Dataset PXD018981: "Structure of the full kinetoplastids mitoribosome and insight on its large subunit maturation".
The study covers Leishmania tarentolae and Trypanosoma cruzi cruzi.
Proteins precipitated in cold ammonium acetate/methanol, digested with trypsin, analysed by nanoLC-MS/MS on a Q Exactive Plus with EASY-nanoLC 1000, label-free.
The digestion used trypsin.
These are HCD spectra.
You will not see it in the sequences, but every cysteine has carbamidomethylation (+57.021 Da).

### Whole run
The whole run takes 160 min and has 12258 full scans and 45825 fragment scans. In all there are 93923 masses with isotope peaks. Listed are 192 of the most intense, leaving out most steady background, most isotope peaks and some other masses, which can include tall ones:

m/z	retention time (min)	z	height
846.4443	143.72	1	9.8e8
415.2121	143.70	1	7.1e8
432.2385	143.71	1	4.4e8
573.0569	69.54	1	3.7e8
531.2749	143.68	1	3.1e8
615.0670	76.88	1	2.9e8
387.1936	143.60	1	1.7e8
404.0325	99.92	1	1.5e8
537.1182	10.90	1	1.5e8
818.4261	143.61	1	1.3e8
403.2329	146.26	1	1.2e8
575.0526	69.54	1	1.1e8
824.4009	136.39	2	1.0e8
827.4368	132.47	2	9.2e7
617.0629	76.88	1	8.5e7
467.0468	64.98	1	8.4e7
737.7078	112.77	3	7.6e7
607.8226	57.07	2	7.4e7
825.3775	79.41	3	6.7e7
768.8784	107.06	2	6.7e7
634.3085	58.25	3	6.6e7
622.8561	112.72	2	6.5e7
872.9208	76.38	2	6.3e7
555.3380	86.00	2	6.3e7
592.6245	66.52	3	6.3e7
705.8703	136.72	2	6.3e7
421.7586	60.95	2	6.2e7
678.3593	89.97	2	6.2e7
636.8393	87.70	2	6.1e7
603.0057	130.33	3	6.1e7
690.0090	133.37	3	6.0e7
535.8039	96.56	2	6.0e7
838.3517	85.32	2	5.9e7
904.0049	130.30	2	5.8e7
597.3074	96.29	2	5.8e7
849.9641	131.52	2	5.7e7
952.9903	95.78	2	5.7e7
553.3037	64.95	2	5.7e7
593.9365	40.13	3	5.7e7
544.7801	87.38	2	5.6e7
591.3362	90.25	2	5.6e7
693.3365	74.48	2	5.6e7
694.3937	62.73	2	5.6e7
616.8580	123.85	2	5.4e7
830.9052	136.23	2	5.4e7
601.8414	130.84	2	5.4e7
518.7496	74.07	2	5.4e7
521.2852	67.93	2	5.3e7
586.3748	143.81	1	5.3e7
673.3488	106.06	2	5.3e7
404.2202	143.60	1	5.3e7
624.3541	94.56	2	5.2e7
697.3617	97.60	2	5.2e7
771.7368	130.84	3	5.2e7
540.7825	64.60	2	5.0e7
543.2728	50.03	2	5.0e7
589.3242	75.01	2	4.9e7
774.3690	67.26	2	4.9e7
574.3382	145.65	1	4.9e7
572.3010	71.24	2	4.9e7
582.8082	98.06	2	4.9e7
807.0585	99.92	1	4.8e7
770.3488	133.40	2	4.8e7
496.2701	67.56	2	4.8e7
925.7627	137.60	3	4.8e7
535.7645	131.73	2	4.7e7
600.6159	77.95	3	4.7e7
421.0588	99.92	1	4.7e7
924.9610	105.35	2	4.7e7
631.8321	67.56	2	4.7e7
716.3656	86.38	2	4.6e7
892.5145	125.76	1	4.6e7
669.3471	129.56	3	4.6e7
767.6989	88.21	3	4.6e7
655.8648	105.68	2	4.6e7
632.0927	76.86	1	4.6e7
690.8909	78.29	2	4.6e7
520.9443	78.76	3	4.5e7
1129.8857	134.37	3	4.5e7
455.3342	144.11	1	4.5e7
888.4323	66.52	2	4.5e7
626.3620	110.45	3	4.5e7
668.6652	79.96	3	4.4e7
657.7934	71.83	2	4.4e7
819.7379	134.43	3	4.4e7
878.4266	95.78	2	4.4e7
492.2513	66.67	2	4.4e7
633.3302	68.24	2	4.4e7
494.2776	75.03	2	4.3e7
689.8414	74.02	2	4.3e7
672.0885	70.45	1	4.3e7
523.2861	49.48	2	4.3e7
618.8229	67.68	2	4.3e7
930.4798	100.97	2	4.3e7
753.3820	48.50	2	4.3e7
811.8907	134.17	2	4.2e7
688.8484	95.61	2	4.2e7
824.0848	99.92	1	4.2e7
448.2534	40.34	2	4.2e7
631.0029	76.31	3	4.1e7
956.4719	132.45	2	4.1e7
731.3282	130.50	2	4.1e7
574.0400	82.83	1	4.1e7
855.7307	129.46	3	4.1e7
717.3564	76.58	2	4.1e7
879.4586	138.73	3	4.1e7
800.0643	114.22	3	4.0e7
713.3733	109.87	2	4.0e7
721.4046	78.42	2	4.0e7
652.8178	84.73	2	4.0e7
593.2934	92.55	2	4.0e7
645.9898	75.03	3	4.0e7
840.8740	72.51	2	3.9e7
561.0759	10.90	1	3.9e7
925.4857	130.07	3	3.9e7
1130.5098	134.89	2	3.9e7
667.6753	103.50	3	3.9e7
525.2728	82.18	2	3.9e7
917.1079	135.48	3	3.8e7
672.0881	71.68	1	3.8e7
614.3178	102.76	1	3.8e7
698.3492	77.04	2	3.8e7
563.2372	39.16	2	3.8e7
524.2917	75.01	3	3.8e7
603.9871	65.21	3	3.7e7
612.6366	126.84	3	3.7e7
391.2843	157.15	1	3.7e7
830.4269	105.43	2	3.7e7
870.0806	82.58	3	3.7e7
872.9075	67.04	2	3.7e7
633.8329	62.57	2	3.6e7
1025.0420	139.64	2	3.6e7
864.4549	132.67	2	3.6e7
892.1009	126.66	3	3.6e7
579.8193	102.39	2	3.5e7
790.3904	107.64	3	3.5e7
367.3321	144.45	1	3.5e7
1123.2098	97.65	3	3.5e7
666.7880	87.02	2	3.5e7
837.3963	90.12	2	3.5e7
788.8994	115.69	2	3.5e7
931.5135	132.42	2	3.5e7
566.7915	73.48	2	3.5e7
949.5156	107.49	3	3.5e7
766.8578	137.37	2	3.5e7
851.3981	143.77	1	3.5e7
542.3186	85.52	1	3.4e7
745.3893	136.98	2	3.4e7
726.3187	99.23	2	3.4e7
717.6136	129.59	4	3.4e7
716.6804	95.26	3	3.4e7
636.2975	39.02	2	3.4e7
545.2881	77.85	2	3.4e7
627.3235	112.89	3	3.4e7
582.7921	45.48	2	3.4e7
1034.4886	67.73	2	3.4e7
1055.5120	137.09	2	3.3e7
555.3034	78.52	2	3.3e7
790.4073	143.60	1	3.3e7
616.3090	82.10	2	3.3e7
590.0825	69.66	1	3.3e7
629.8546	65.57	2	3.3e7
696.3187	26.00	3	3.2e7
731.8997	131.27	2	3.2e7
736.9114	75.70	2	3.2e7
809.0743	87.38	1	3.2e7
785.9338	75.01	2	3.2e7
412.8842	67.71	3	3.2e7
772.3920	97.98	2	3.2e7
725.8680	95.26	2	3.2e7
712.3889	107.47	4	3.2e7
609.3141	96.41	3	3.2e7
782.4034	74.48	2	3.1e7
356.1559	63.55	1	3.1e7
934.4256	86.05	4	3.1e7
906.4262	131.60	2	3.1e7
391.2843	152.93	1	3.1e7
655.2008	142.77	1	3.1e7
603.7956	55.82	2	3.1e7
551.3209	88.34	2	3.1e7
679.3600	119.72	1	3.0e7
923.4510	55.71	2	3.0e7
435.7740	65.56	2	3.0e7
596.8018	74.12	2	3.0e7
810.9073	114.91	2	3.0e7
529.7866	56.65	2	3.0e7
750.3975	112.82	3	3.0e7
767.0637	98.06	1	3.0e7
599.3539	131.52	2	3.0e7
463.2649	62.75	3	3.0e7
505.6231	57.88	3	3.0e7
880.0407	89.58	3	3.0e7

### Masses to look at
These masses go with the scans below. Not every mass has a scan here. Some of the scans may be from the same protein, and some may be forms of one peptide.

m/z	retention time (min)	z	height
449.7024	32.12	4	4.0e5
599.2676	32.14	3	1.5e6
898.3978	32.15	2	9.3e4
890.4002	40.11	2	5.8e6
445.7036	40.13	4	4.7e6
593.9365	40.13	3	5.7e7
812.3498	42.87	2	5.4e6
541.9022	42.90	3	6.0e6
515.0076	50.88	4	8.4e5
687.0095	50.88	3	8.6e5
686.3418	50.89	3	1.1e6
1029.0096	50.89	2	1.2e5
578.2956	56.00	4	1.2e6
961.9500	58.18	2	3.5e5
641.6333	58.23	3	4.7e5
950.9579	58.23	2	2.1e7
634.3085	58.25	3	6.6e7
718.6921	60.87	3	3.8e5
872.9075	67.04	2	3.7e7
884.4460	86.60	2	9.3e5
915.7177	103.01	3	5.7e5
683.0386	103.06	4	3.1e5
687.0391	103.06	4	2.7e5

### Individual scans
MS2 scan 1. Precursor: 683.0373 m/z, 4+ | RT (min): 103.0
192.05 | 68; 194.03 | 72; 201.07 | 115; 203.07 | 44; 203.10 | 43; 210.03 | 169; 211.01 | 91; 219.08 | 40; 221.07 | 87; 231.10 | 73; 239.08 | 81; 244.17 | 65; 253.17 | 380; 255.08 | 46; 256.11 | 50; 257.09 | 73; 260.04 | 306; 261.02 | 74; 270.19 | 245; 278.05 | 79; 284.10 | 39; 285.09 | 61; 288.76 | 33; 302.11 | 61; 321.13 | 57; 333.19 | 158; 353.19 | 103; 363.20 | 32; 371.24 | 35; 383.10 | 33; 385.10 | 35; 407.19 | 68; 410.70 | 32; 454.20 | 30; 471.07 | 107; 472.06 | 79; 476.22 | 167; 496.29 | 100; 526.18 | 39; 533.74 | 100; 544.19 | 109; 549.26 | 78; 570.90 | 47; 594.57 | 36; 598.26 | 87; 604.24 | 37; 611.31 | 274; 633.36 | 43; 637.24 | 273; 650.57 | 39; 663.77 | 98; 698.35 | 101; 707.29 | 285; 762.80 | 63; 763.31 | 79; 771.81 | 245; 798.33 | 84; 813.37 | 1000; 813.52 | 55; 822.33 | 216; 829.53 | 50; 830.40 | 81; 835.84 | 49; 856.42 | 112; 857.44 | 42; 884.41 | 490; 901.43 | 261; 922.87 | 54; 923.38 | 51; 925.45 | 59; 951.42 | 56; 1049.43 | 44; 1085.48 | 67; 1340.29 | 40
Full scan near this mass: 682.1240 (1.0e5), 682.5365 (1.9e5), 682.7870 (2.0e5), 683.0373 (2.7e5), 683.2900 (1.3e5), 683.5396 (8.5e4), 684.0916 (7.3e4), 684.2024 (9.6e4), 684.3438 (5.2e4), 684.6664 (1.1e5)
Call: IRPEDSDAW(+15.99)TESMEDMDRSESAR [0.90]
Source protein: Uncharacterized protein (LtaPh_3535400, A0A640KU25)
Peak labels:
813.37 b7
884.41 b8
253.17 b2-NH3
707.29 y12++
611.31 b5
771.81 y13++
270.19 b2
822.33 y14++
476.22 y8++
333.19 y3
856.42 a8
544.19 internal PEDSD
353.19 y6++
698.35 b6
496.29 b4
533.74 y9++
663.77 y11++
598.26 y10++
763.31 y13-NH3++
549.26 y5
231.10 internal TE
407.19 b7++
762.80 y13-H2O++
951.42 y8
923.38 y15++
203.07 internal DS
1049.43 y9-NH3
203.10 internal TE-CO
219.08 internal SM
410.70 y7++

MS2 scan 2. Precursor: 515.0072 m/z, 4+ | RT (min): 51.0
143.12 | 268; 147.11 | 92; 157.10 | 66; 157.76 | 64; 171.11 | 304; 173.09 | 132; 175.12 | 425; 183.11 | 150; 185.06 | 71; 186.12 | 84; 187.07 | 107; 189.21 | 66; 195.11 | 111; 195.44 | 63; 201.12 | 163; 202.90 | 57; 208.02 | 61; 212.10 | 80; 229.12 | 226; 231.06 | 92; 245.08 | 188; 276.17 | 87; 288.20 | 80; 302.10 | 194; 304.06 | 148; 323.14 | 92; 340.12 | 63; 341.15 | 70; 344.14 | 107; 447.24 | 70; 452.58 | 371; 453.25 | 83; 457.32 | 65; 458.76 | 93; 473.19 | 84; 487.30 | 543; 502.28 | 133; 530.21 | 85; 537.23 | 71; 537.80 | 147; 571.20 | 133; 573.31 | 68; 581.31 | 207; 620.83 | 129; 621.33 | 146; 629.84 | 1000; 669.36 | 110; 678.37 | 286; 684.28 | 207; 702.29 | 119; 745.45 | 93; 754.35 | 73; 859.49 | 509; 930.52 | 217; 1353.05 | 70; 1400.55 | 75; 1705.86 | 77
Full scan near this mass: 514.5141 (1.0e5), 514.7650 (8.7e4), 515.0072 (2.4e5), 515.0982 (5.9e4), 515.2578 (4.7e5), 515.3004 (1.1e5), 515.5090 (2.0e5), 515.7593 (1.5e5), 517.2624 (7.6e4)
Call: LDDEGATPPSASGATPMKRR [0.99]
Source protein: Uncharacterized protein (LtaPh_3535400, A0A640KU25)
Peak labels:
629.84 y12++
859.49 y7
175.12 y1
452.58 y13+++
678.37 y13++
229.12 b2
684.28 b7-H2O
581.31 y11++
302.10 internal DEG
245.08 internal DE
201.12 a2
537.80 y10++
621.33 y12-NH3++
502.28 y9++
173.09 internal AT
620.83 y12-H2O++
702.29 b7
195.11 internal PP
669.36 y13-H2O++
187.07 internal EG
344.14 b3
458.76 y8++
231.06 internal DD
530.21 b5
473.19 b4

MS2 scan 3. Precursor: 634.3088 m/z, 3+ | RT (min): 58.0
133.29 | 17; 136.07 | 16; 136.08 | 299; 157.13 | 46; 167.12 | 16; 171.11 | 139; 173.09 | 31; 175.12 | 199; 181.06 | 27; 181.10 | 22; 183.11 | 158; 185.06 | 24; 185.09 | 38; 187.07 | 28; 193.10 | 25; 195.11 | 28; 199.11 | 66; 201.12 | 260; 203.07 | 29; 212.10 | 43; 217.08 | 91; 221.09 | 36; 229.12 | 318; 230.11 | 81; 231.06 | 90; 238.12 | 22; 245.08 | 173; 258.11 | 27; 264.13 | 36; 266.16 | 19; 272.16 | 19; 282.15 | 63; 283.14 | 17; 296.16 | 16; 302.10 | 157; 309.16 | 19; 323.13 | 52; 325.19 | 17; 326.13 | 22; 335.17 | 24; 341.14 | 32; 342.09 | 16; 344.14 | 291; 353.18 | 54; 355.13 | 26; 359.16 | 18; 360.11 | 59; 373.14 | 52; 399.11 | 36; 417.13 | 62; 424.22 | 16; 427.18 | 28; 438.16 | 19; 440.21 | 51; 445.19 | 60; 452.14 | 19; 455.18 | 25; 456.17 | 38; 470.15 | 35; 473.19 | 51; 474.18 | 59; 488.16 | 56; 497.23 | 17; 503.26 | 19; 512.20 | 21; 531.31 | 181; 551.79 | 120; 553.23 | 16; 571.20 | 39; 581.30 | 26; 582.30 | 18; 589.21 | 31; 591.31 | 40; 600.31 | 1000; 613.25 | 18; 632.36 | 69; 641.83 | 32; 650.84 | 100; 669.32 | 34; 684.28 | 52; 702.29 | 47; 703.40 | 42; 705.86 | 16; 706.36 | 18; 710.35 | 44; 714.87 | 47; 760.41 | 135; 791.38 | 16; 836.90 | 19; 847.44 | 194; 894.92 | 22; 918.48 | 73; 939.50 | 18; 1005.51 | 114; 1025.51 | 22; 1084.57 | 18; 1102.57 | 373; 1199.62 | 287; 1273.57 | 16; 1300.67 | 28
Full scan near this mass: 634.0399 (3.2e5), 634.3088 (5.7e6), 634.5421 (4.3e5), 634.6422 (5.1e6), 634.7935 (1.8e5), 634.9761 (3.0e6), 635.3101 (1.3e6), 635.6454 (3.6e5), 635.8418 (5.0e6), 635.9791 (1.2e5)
Against scan 2, the neutral mass is about 156.10 Da lighter. Recurring here: that scan's b2, b3, b4, b7 and y1. Shifted by that mass, divided by the ion's charge: scan 2's y7 to 703.40 (y6 here), y9++ to 424.22 (y8++ here), y11++ to 503.26 (y10++ here), y12++ to 551.79 (y11++ here), y13++ to 600.31 (y12++ here).
Call: LDDEGATPPSASGATPMKR [0.99]
Source protein: Uncharacterized protein (LtaPh_3535400, A0A640KU25)
Peak labels:
600.31 y12++
1102.57 y11
229.12 b2
344.14 b3
1199.62 y12
201.12 a2
175.12 y1
847.44 y8
531.31 y4
245.08 internal DE
302.10 internal DEG
171.11 internal TP-CO
760.41 y7
551.79 y11++
1005.51 y10
650.84 y13++
217.08 internal DE-CO
231.06 internal DD
230.11 internal GAT
918.48 y9
632.36 y5
199.11 internal TP
282.15 internal PPS
417.13 internal DDEG
445.19 a4
360.11 internal DDE
353.18 internal PPSA
684.28 b7-H2O
373.14 internal DEGA
440.21 internal PPSAS
473.19 b4
714.87 y15++
702.29 b7
212.10 internal GAT-H2O
703.40 y6
591.31 y12-H2O++
185.09 internal PS
264.13 internal PPS-H2O
641.83 y13-H2O++
173.09 internal AT
203.07 internal DD-CO
195.11 internal PP
187.07 internal EG
1300.67 y13
258.11 internal EGA
455.18 b4-H2O
181.10 internal TP-H2O
326.13 b3-H2O
512.20 b5-H2O
266.16 y4++
503.26 y10++
836.90 y17++
706.36 y15-H2O++ isotope
359.16 internal EGAT
342.09 internal DDE-H2O
296.16 internal TPP
705.86 y15-H2O++
167.12 internal PP-CO
424.22 y8++

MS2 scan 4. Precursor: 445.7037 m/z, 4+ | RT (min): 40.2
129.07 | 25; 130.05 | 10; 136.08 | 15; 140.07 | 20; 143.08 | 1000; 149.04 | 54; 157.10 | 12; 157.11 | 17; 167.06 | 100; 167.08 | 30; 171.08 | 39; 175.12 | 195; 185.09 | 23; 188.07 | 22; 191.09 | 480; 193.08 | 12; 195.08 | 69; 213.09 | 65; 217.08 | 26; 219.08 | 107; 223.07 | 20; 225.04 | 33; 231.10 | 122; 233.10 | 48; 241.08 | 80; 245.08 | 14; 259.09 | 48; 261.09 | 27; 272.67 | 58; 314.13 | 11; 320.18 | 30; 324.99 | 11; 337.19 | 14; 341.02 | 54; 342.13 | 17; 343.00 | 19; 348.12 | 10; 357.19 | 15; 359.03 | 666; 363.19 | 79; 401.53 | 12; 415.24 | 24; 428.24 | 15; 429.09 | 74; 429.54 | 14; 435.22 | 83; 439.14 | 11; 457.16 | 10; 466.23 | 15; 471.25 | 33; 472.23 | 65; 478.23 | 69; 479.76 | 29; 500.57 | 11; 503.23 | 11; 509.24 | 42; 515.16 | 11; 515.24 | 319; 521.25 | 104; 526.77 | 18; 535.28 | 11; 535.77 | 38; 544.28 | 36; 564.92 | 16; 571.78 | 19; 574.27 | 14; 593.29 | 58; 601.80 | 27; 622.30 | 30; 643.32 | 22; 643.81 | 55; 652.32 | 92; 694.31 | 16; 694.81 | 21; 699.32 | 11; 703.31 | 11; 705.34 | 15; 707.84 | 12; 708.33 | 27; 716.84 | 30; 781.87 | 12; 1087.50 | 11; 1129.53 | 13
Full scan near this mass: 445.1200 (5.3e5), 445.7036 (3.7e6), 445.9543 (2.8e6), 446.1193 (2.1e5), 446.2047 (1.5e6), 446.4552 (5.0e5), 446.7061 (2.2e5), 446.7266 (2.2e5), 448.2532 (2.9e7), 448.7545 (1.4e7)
Call: SMEETDEEREVNRR [0.99]
Source protein: Uncharacterized protein (LtaPh_3535400, A0A640KU25)
Peak labels:
191.09 a2
175.12 y1
219.08 b2
521.25 y12+++
652.32 y10++
435.22 y10+++
363.19 y8+++
478.23 y11+++
272.67 y4++
593.29 y9-NH3++
643.81 y10-NH3++
535.77 y8-NH3++
544.28 y8++
471.25 y7-NH3++
320.18 y7+++
716.84 y11++
479.76 y7++
601.80 y9++
708.33 y11-NH3++
415.24 y6++
643.32 y10-H2O++
157.11 y1-H2O
564.92 y13+++
428.24 y3-NH3
337.19 y5++
401.53 y9+++
707.84 y11-H2O++
535.28 y8-H2O++
348.12 b3

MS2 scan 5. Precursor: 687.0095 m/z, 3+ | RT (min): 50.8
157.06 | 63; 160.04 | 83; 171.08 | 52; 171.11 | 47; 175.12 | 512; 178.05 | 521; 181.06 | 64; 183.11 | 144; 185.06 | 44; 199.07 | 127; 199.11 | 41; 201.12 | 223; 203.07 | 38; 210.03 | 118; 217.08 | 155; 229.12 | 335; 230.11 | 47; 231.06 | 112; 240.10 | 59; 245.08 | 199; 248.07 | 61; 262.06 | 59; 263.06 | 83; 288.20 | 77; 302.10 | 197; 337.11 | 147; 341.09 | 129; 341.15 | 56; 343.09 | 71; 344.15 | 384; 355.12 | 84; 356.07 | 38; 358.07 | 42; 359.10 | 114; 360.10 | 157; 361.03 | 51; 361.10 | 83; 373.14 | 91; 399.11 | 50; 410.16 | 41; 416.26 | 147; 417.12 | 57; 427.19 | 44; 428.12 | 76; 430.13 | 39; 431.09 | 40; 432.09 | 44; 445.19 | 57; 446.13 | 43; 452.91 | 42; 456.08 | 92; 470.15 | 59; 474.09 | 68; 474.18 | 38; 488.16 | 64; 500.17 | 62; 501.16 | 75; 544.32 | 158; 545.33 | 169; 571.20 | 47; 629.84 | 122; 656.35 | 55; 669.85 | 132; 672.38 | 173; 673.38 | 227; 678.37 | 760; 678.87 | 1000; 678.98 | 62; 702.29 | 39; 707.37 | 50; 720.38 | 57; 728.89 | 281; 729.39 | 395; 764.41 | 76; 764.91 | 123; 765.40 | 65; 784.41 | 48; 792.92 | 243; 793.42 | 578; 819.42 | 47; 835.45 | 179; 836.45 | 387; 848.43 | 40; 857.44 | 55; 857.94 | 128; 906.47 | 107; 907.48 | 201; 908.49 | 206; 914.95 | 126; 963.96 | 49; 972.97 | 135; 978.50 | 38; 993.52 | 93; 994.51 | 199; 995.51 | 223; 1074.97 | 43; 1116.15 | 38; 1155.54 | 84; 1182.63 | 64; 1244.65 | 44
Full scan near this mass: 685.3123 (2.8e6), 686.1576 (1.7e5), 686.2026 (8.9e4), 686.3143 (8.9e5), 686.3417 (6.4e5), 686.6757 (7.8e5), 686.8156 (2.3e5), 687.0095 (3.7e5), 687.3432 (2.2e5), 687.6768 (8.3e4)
Call: LDDEGATPPSASGATPMKRR as its M+2 isotope [0.90]
Source protein: Uncharacterized protein (LtaPh_3535400, A0A640KU25)
Peak labels:
678.87 y13++ isotope
678.37 y13++
793.42 y16++ isotope
175.12 y1
729.39 y14++ isotope
344.15 b3
229.12 b2
728.89 y14++
792.92 y16++
201.12 a2
302.10 internal DEG
360.10 internal DDE
669.85 y13-NH3++
857.94 y17++ isotope
914.95 y18++
764.91 y15++ isotope
629.84 y12++
373.14 internal DEGA
764.41 y15++
417.12 internal DDEG
857.44 y17++
963.96 y19-NH3++
230.11 internal GAT
848.43 y17-H2O++
702.29 b7

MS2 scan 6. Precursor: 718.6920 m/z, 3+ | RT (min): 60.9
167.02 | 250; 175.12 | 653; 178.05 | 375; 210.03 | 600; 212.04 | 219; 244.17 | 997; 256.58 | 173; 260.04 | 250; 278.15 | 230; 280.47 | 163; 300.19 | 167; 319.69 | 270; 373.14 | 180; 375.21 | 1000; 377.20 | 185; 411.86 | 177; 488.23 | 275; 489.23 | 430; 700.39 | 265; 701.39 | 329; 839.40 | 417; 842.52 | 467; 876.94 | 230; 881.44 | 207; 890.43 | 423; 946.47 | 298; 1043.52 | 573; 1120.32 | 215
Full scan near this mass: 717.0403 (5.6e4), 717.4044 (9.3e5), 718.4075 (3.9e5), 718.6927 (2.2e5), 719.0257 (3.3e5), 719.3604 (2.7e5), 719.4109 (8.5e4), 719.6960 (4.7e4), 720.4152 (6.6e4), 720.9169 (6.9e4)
Call: RPRLDDEGATPPSASGATPMK [0.90]
Source protein: Uncharacterized protein (LtaPh_3535400, A0A640KU25)
Peak labels:
375.21 y3
1043.52 y11
890.43 b18++
946.47 y10
319.69 b5++
278.15 y2
881.44 b18-H2O++
377.20 b6++

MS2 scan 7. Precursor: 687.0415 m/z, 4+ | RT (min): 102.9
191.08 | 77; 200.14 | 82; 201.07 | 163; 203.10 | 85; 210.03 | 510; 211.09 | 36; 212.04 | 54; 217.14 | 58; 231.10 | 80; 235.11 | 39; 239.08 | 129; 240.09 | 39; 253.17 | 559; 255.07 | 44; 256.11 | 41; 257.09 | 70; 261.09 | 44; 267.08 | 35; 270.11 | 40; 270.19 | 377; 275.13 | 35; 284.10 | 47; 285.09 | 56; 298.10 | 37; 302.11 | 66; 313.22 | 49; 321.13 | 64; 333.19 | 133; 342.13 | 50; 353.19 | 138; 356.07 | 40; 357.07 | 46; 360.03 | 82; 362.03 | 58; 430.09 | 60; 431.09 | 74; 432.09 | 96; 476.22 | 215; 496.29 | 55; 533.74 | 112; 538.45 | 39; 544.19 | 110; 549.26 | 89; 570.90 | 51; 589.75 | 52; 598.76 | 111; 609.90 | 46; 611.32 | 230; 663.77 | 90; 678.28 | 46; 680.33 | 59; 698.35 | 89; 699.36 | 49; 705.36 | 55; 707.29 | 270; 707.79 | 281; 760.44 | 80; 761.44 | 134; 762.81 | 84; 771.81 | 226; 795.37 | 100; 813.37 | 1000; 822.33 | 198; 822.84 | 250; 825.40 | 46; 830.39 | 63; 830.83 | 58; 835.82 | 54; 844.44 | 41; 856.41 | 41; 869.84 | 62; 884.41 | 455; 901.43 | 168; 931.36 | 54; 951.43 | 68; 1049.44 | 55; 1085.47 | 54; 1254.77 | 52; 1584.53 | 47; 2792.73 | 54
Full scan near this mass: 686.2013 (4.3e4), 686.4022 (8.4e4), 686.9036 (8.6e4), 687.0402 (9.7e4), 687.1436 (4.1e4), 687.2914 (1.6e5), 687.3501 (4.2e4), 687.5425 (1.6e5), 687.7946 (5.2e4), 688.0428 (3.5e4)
Against scan 1, the neutral mass is about 16.02 Da heavier. The peaks in common include scan 1's b7, b8, y3, y5, y6++, y8, y8++ and y9++.
Call: IRPEDSDAW(+15.99)TESM(+15.99)EDMDRSESAR [0.95]
Source protein: Uncharacterized protein (LtaPh_3535400, A0A640KU25)
Peak labels:
813.37 b7
253.17 b2-NH3
884.41 b8
270.19 b2
611.32 b5
476.22 y8++
353.19 y6++
333.19 y3
533.74 y9++
544.19 internal PEDSD
795.37 b7-H2O
698.35 b6
549.26 y5
203.10 internal TE-CO
231.10 internal TE
951.43 y8
705.36 y6
496.29 b4
1049.44 y9-NH3
342.13 internal PED
856.41 a8

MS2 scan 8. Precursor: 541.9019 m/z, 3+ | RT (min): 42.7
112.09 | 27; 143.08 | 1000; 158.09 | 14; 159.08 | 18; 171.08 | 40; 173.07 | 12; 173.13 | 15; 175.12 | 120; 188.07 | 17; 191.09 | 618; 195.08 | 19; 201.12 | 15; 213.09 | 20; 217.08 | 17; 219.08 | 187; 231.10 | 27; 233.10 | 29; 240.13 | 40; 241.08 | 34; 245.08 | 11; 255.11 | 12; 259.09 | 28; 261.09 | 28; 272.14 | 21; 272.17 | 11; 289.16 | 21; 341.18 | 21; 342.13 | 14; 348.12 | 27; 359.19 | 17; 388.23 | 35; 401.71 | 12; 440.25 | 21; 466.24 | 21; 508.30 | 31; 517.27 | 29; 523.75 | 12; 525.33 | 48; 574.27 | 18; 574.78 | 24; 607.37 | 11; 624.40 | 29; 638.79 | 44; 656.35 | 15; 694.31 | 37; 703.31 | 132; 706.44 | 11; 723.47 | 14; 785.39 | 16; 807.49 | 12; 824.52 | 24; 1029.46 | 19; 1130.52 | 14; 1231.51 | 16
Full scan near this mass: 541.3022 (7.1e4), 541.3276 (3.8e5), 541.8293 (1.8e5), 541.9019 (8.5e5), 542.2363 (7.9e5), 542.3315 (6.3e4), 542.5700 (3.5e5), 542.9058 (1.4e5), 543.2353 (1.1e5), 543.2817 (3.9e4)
Compared with scan 4, the neutral mass is about 156.10 Da lighter. Recurring here: scan 4's b2, b3 and y1. Shifted by that mass, divided by the ion's charge: that scan's y7++ to 401.71 (y6++ here), y8++ to 466.24 (y7++ here), y9++ to 523.75 (y8++ here), y10++ to 574.27 (y9++ here), y11++ to 638.79 (y10++ here).
Call: SMEETDEEREVNR [0.99]
Source protein: Uncharacterized protein (LtaPh_3535400, A0A640KU25)
Peak labels:
191.09 a2
219.08 b2
703.31 y11++
175.12 y1
638.79 y10++
694.31 y11-H2O++
388.23 y3
241.08 internal EE-H2O
233.10 internal ME-CO
517.27 y4
259.09 internal EE
261.09 internal ME
112.09 immonium R-NH3
231.10 internal ET
348.12 b3
574.78 y9++ isotope
272.14 y2-NH3
466.24 y7++
289.16 y2
213.09 internal ET-H2O
1029.46 y8-NH3
574.27 y9++
217.08 internal TD
785.39 y6-NH3
656.35 y5-NH3
1130.52 y9-NH3
158.09 y1-NH3
523.75 y8++
401.71 y6++
245.08 internal DE

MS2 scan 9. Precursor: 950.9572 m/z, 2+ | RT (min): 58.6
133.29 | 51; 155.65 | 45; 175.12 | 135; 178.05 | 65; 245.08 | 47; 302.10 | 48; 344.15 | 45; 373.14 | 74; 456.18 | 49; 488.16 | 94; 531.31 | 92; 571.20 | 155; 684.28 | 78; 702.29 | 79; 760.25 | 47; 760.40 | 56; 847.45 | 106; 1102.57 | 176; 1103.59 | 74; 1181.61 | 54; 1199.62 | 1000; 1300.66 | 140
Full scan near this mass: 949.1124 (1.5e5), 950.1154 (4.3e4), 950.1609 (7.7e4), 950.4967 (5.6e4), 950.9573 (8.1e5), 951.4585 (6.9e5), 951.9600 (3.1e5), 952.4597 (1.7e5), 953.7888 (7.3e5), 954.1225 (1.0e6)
Same neutral mass as scan 3, at another charge. Recurring here: scan 3's b3, b7, y1, y4, y8, y11, y12 and y13.
Call: LDDEGATPPSASGATPMKR [0.90]
Source protein: Uncharacterized protein (LtaPh_3535400, A0A640KU25)
Peak labels:
1199.62 y12
1102.57 y11
1300.66 y13
175.12 y1
847.45 y8
531.31 y4
702.29 b7
684.28 b7-H2O
373.14 internal DEGA
1181.61 y12-H2O
302.10 internal DEG
245.08 internal DE
344.15 b3

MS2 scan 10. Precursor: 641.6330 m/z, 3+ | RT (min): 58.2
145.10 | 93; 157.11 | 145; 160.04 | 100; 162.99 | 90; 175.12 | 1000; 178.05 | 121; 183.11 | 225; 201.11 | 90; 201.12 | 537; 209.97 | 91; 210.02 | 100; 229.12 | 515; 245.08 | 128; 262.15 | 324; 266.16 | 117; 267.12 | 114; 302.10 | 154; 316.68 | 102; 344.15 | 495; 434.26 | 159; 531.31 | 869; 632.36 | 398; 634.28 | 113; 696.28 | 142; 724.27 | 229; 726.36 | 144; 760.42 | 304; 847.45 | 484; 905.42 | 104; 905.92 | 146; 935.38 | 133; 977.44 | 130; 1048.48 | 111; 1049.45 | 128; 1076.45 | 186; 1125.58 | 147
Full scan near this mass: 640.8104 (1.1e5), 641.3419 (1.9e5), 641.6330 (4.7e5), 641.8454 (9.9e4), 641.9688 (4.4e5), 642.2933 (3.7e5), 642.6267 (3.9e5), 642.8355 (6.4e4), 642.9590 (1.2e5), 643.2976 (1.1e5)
Against scan 3, the neutral mass is about 21.97 Da heavier. Recurring here: that scan's b2, b3, y1, y4, y4++, y5, y7 and y8. Shifted by that mass: scan 3's b7 to 724.27.
Call: LDDEGATPPSASGATPMKR with a sodium ion in place of a proton (+21.982 Da) (unlocalised) [0.90]
Source protein: Uncharacterized protein (LtaPh_3535400, A0A640KU25)
Peak labels:
175.12 y1
531.31 y4
201.12 a2
229.12 b2
344.15 b3
847.45 y8
632.36 y5
760.42 y7
724.27 b7
1076.45 b11
434.26 y3
157.11 y1-H2O
696.28 a7
266.16 y4++
316.68 y5++

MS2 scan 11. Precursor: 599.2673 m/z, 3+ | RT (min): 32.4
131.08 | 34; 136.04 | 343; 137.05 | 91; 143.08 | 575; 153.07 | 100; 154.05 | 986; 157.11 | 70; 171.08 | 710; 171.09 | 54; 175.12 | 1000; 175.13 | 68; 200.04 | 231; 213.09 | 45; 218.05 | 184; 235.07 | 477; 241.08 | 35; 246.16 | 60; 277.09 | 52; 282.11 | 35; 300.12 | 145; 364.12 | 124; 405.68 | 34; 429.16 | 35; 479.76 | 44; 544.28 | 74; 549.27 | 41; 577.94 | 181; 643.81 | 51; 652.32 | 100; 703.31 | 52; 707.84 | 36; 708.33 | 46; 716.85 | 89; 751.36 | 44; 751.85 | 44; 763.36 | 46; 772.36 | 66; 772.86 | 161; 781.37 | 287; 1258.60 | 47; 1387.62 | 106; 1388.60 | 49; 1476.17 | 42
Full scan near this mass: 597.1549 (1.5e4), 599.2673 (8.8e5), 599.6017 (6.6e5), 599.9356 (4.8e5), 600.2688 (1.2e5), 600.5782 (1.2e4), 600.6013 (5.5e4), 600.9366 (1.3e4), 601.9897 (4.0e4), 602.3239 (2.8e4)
Compared with scan 4, this peptide measures about 15.99 Da heavier. The peaks in common include that scan's y1, y7++, y8++, y10++ and y11++. Shifted by that mass: scan 4's b2 to 235.07, b3 to 364.12.
Call: SM(+15.99)EETDEEREVNRR [0.90]
Source protein: Uncharacterized protein (LtaPh_3535400, A0A640KU25)
Peak labels:
175.12 y1
171.08 b2-CH4SO
235.07 b2
781.37 y12++
577.94 precursor-CH4SO+++
772.86 y12-NH3++
300.12 b3-CH4SO
364.12 b3
652.32 y10++
716.85 y11++
544.28 y8++
157.11 y1-H2O
772.36 y12-H2O++
643.81 y10-NH3++
708.33 y11-NH3++
479.76 y7++
707.84 y11-H2O++
429.16 b4-CH4SO

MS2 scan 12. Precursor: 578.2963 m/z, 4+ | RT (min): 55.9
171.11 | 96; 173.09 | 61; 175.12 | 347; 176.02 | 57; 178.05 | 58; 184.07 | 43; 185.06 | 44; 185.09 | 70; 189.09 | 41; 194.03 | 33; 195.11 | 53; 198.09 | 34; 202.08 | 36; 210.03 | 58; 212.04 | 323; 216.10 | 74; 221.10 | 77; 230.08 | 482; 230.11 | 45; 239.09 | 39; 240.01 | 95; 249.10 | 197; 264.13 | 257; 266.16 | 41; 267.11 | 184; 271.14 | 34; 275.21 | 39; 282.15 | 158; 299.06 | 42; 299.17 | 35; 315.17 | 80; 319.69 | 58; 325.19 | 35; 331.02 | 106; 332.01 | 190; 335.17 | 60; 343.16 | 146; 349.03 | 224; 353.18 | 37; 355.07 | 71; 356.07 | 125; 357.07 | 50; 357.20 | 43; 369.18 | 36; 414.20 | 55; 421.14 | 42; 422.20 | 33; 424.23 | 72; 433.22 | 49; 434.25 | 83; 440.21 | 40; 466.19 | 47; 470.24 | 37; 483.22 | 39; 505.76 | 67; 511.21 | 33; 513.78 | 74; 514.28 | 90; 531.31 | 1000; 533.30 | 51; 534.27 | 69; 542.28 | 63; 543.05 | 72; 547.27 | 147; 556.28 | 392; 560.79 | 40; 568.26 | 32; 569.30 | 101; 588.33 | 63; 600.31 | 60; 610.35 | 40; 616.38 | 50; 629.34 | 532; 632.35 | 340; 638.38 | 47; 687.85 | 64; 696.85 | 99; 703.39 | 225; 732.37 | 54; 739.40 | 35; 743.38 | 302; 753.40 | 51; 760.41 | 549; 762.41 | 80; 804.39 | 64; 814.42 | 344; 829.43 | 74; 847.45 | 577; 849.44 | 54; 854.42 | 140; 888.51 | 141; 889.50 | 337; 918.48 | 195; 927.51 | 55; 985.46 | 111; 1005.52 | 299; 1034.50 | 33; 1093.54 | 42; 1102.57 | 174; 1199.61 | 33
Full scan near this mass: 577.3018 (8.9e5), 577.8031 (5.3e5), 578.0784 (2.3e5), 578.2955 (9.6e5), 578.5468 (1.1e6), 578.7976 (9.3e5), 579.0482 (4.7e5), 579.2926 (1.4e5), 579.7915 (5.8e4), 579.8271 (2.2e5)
Against scan 6, the neutral mass is about 156.10 Da heavier. Recurring here: that scan's b5++. Shifted by that mass: scan 6's y2 to 434.25 (y3 here), y3 to 531.31 (y4 here), y10 to 1102.57 (y11 here), y11 to 1199.61 (y12 here).
Call: RPRLDDEGATPPSASGATPMKR [0.99]
Source protein: Uncharacterized protein (LtaPh_3535400, A0A640KU25)
Peak labels:
531.31 y4
847.45 y8
760.41 y7
556.28 b10++
175.12 y1
632.35 y5
743.38 y7-NH3
1005.52 y10
264.13 internal PPS-H2O
703.39 y6
918.48 y9
1102.57 y11
282.15 internal PPS
547.27 b10-H2O++
343.16 internal PSAS
696.85 b13++
514.28 y4-NH3
434.25 y3
829.43 y8-H2O
216.10 internal ASG
424.23 y8++
185.09 internal PS
505.76 b9++
687.85 b13-H2O++
804.39 b16++
173.09 internal AT
600.31 y12++
319.69 b5++
732.37 b14++
195.11 internal PP
753.40 b6
433.22 b7-NH3++
638.38 b5
230.11 internal GAT
357.20 internal PMK
1093.54 b10-H2O
266.16 y4++
440.21 internal PPSAS
353.18 internal PPSA
470.24 b8++
198.09 internal ASG-H2O
1199.61 y12

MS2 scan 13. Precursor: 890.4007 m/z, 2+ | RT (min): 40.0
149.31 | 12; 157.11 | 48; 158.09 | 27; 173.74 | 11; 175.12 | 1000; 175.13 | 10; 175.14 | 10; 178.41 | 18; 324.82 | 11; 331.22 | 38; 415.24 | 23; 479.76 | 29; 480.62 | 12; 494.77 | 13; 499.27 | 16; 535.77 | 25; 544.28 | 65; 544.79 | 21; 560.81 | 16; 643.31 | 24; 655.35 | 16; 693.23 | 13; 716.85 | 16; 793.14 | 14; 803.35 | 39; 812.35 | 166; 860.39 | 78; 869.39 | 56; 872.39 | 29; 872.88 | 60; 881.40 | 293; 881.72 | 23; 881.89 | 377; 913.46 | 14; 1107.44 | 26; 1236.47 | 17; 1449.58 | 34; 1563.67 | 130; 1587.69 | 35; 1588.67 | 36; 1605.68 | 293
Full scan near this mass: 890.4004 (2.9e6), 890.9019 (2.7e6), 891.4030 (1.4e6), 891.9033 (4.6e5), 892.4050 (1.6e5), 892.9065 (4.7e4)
The same neutral mass as scan 4, at another charge and at about the same time. Recurring here: that scan's y1, y7++ and y11++.
Call: SMEETDEEREVNRR [0.99]
Source protein: Uncharacterized protein (LtaPh_3535400, A0A640KU25)
Peak labels:
175.12 y1
881.89 precursor-NH3++
881.40 precursor-H2O++
1605.68 b13
157.11 y1-H2O
803.35 b13++
331.22 y2
1588.67 b13-NH3
1449.58 b12
479.76 y7++
158.09 y1-NH3
535.77 y8-NH3++
643.31 y10-H2O++
1236.47 b10
716.85 y11++

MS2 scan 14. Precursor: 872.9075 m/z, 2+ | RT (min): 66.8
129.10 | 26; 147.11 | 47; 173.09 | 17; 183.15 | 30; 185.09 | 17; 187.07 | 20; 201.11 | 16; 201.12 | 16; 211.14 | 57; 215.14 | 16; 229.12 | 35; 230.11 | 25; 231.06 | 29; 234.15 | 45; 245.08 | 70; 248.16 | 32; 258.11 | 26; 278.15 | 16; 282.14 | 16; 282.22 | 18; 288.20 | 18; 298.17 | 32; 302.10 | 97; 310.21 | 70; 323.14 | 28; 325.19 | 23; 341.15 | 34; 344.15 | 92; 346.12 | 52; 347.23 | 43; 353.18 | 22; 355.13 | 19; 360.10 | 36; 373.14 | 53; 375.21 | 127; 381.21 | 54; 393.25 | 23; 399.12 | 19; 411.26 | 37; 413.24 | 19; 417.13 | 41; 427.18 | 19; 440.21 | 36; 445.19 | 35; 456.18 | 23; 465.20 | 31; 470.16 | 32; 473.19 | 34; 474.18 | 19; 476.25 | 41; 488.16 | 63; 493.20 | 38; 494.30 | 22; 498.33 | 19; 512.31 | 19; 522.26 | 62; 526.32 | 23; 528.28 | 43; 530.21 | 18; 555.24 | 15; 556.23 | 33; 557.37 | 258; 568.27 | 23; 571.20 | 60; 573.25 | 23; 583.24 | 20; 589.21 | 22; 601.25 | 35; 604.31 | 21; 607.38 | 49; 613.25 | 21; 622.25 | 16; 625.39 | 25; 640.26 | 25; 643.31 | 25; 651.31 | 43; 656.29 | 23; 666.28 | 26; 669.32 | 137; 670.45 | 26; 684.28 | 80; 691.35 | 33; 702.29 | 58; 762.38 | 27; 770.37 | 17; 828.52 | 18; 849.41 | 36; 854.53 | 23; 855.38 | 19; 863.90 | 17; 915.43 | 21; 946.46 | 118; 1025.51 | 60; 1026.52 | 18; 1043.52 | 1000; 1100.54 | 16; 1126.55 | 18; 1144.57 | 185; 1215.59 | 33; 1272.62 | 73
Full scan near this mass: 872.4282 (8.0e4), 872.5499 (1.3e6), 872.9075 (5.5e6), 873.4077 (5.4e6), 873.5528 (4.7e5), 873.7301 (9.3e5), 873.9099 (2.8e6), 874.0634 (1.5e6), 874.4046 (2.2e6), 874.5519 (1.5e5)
Compared with scan 9, this peptide measures about 156.10 Da lighter. Recurring here: scan 9's b3 and b7. Shifted by that mass: that scan's y4 to 375.21 (y3 here), y11 to 946.46 (y10 here), y12 to 1043.52 (y11 here), y13 to 1144.57 (y12 here).
Call: LDDEGATPPSASGATPMK [0.99]
Source protein: Uncharacterized protein (LtaPh_3535400, A0A640KU25)
Peak labels:
1043.52 y11
1144.57 y12
375.21 y3
946.46 y10
302.10 internal DEG
344.15 b3
684.28 b7-H2O
1272.62 y14
245.08 internal DE
522.26 y11++
1025.51 y11-H2O
702.29 b7
373.14 internal DEGA
147.11 y1
417.13 internal DDEG
476.25 y4
849.41 y9
360.10 internal DDE
440.21 internal PPSAS
445.19 a4
601.25 b6
229.12 b2
473.19 b4
231.06 internal DD
762.38 y8
129.10 y1-H2O
258.11 internal EGA
230.11 internal GAT
573.25 a6
353.18 internal PPSA
604.31 y6
187.07 internal EG
583.24 b6-H2O
1126.55 y12-H2O
530.21 b5
173.09 internal AT
863.90 precursor-H2O++
185.09 internal PS
201.12 a2
278.15 y2
282.14 internal PPS

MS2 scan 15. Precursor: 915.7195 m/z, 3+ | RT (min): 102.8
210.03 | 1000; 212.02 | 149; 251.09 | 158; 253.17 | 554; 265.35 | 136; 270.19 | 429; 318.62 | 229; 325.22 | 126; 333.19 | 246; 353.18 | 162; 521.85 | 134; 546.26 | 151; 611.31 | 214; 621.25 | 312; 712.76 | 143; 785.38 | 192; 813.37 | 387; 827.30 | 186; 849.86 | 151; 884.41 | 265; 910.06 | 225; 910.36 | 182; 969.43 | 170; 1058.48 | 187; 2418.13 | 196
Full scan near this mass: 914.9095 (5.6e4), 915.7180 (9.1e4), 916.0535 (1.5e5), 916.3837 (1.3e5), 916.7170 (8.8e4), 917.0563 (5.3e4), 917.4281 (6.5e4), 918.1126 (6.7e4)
The same neutral mass as scan 7, at another charge and at about the same time. A modification may sit on another residue here, which would move the fragments between the two sites. Recurring here: that scan's b2, b5, b7, b8, y3 and y6++.
Call: IRPEDSDAWTESM(+15.99)EDM(+15.99)DRSESAR [0.90]
Source protein: Uncharacterized protein (LtaPh_3535400, A0A640KU25)
Peak labels:
253.17 b2-NH3
270.19 b2
813.37 b7
884.41 b8
333.19 y3
611.31 b5
785.38 a7
353.18 y6++

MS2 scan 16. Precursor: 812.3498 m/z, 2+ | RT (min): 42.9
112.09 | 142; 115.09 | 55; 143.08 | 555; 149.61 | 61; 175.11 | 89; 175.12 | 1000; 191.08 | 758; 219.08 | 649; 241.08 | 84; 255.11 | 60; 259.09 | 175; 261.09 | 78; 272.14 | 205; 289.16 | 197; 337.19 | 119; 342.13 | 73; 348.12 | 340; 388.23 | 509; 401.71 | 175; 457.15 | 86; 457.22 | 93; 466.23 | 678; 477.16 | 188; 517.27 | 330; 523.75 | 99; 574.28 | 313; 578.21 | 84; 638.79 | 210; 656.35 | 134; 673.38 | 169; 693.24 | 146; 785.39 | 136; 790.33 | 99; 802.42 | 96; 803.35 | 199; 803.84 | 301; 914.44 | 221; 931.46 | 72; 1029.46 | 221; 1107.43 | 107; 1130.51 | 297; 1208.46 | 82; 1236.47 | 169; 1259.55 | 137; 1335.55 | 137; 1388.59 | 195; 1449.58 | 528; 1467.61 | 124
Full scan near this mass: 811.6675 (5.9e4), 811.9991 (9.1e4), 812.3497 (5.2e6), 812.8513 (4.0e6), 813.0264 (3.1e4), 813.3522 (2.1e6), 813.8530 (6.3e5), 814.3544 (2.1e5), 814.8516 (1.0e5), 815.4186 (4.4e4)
Same neutral mass as scan 8, in a different charge state and at about the same time. Recurring here: that scan's y2, y3, y4, y6++, y7++, y8++, y9++ and y10++.
Call: SMEETDEEREVNR [0.99]
Source protein: Uncharacterized protein (LtaPh_3535400, A0A640KU25)
Peak labels:
175.12 y1
191.08 a2
466.23 y7++
219.08 b2
1449.58 b12
388.23 y3
348.12 b3
517.27 y4
574.28 y9++
803.84 precursor-NH3++
1130.51 y9-NH3
914.44 y7-NH3
1029.46 y8-NH3
638.79 y10++
272.14 y2-NH3
803.35 precursor-H2O++
289.16 y2
1388.59 y11-NH3
477.16 b4
401.71 y6++
259.09 internal EE
1236.47 b10
673.38 y5
693.24 b6
112.09 immonium R-NH3
1259.55 y10-NH3
1335.55 b11
785.39 y6-NH3
656.35 y5-NH3
1107.43 b9
523.75 y8++
802.42 y6
457.22 y7-H2O++
241.08 internal EE-H2O
578.21 b5
261.09 internal ME
931.46 y7

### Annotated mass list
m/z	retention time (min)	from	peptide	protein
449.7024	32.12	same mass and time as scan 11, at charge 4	SM(+15.99)EETDEEREVNRR	Uncharacterized protein (A0A640KU25)
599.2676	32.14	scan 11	SM(+15.99)EETDEEREVNRR	Uncharacterized protein (A0A640KU25)
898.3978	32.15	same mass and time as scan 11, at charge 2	SM(+15.99)EETDEEREVNRR	Uncharacterized protein (A0A640KU25)
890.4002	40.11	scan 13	SMEETDEEREVNRR	Uncharacterized protein (A0A640KU25)
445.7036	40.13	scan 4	SMEETDEEREVNRR	Uncharacterized protein (A0A640KU25)
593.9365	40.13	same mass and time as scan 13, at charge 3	SMEETDEEREVNRR	Uncharacterized protein (A0A640KU25)
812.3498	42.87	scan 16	SMEETDEEREVNR	Uncharacterized protein (A0A640KU25)
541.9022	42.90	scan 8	SMEETDEEREVNR	Uncharacterized protein (A0A640KU25)
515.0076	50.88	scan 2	LDDEGATPPSASGATPMKRR	Uncharacterized protein (A0A640KU25)
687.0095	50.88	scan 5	LDDEGATPPSASGATPMKRR as its M+2 isotope	Uncharacterized protein (A0A640KU25)
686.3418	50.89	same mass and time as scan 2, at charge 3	LDDEGATPPSASGATPMKRR	Uncharacterized protein (A0A640KU25)
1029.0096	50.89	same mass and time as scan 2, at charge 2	LDDEGATPPSASGATPMKRR	Uncharacterized protein (A0A640KU25)
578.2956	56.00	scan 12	RPRLDDEGATPPSASGATPMKR	Uncharacterized protein (A0A640KU25)
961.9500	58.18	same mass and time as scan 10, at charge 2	LDDEGATPPSASGATPMKR + a sodium ion in place of a proton (+21.982 Da) (site open)	Uncharacterized protein (A0A640KU25)
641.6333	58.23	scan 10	LDDEGATPPSASGATPMKR, carrying a sodium ion in place of a proton (+21.982 Da) at an undetermined site	Uncharacterized protein (A0A640KU25)
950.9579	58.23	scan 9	LDDEGATPPSASGATPMKR	Uncharacterized protein (A0A640KU25)
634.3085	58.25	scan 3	LDDEGATPPSASGATPMKR	Uncharacterized protein (A0A640KU25)
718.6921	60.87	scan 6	RPRLDDEGATPPSASGATPMK	Uncharacterized protein (A0A640KU25)
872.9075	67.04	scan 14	LDDEGATPPSASGATPMK	Uncharacterized protein (A0A640KU25)
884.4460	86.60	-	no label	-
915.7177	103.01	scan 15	IRPEDSDAWTESM(+15.99)EDM(+15.99)DRSESAR	Uncharacterized protein (A0A640KU25)
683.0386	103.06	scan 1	IRPEDSDAW(+15.99)TESMEDMDRSESAR	Uncharacterized protein (A0A640KU25)
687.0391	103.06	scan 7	IRPEDSDAW(+15.99)TESM(+15.99)EDMDRSESAR	Uncharacterized protein (A0A640KU25)

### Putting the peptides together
- Scans 1, 2, 3, 4, 5, 6, 7, 8, 9, 10, 11, 12, 13, 14, 15 and 16: 8 peptides of Uncharacterized protein (LtaPh_3535400, A0A640KU25). These scans cover residues 243-265, 274-287 and 303-325 of its 440 residues.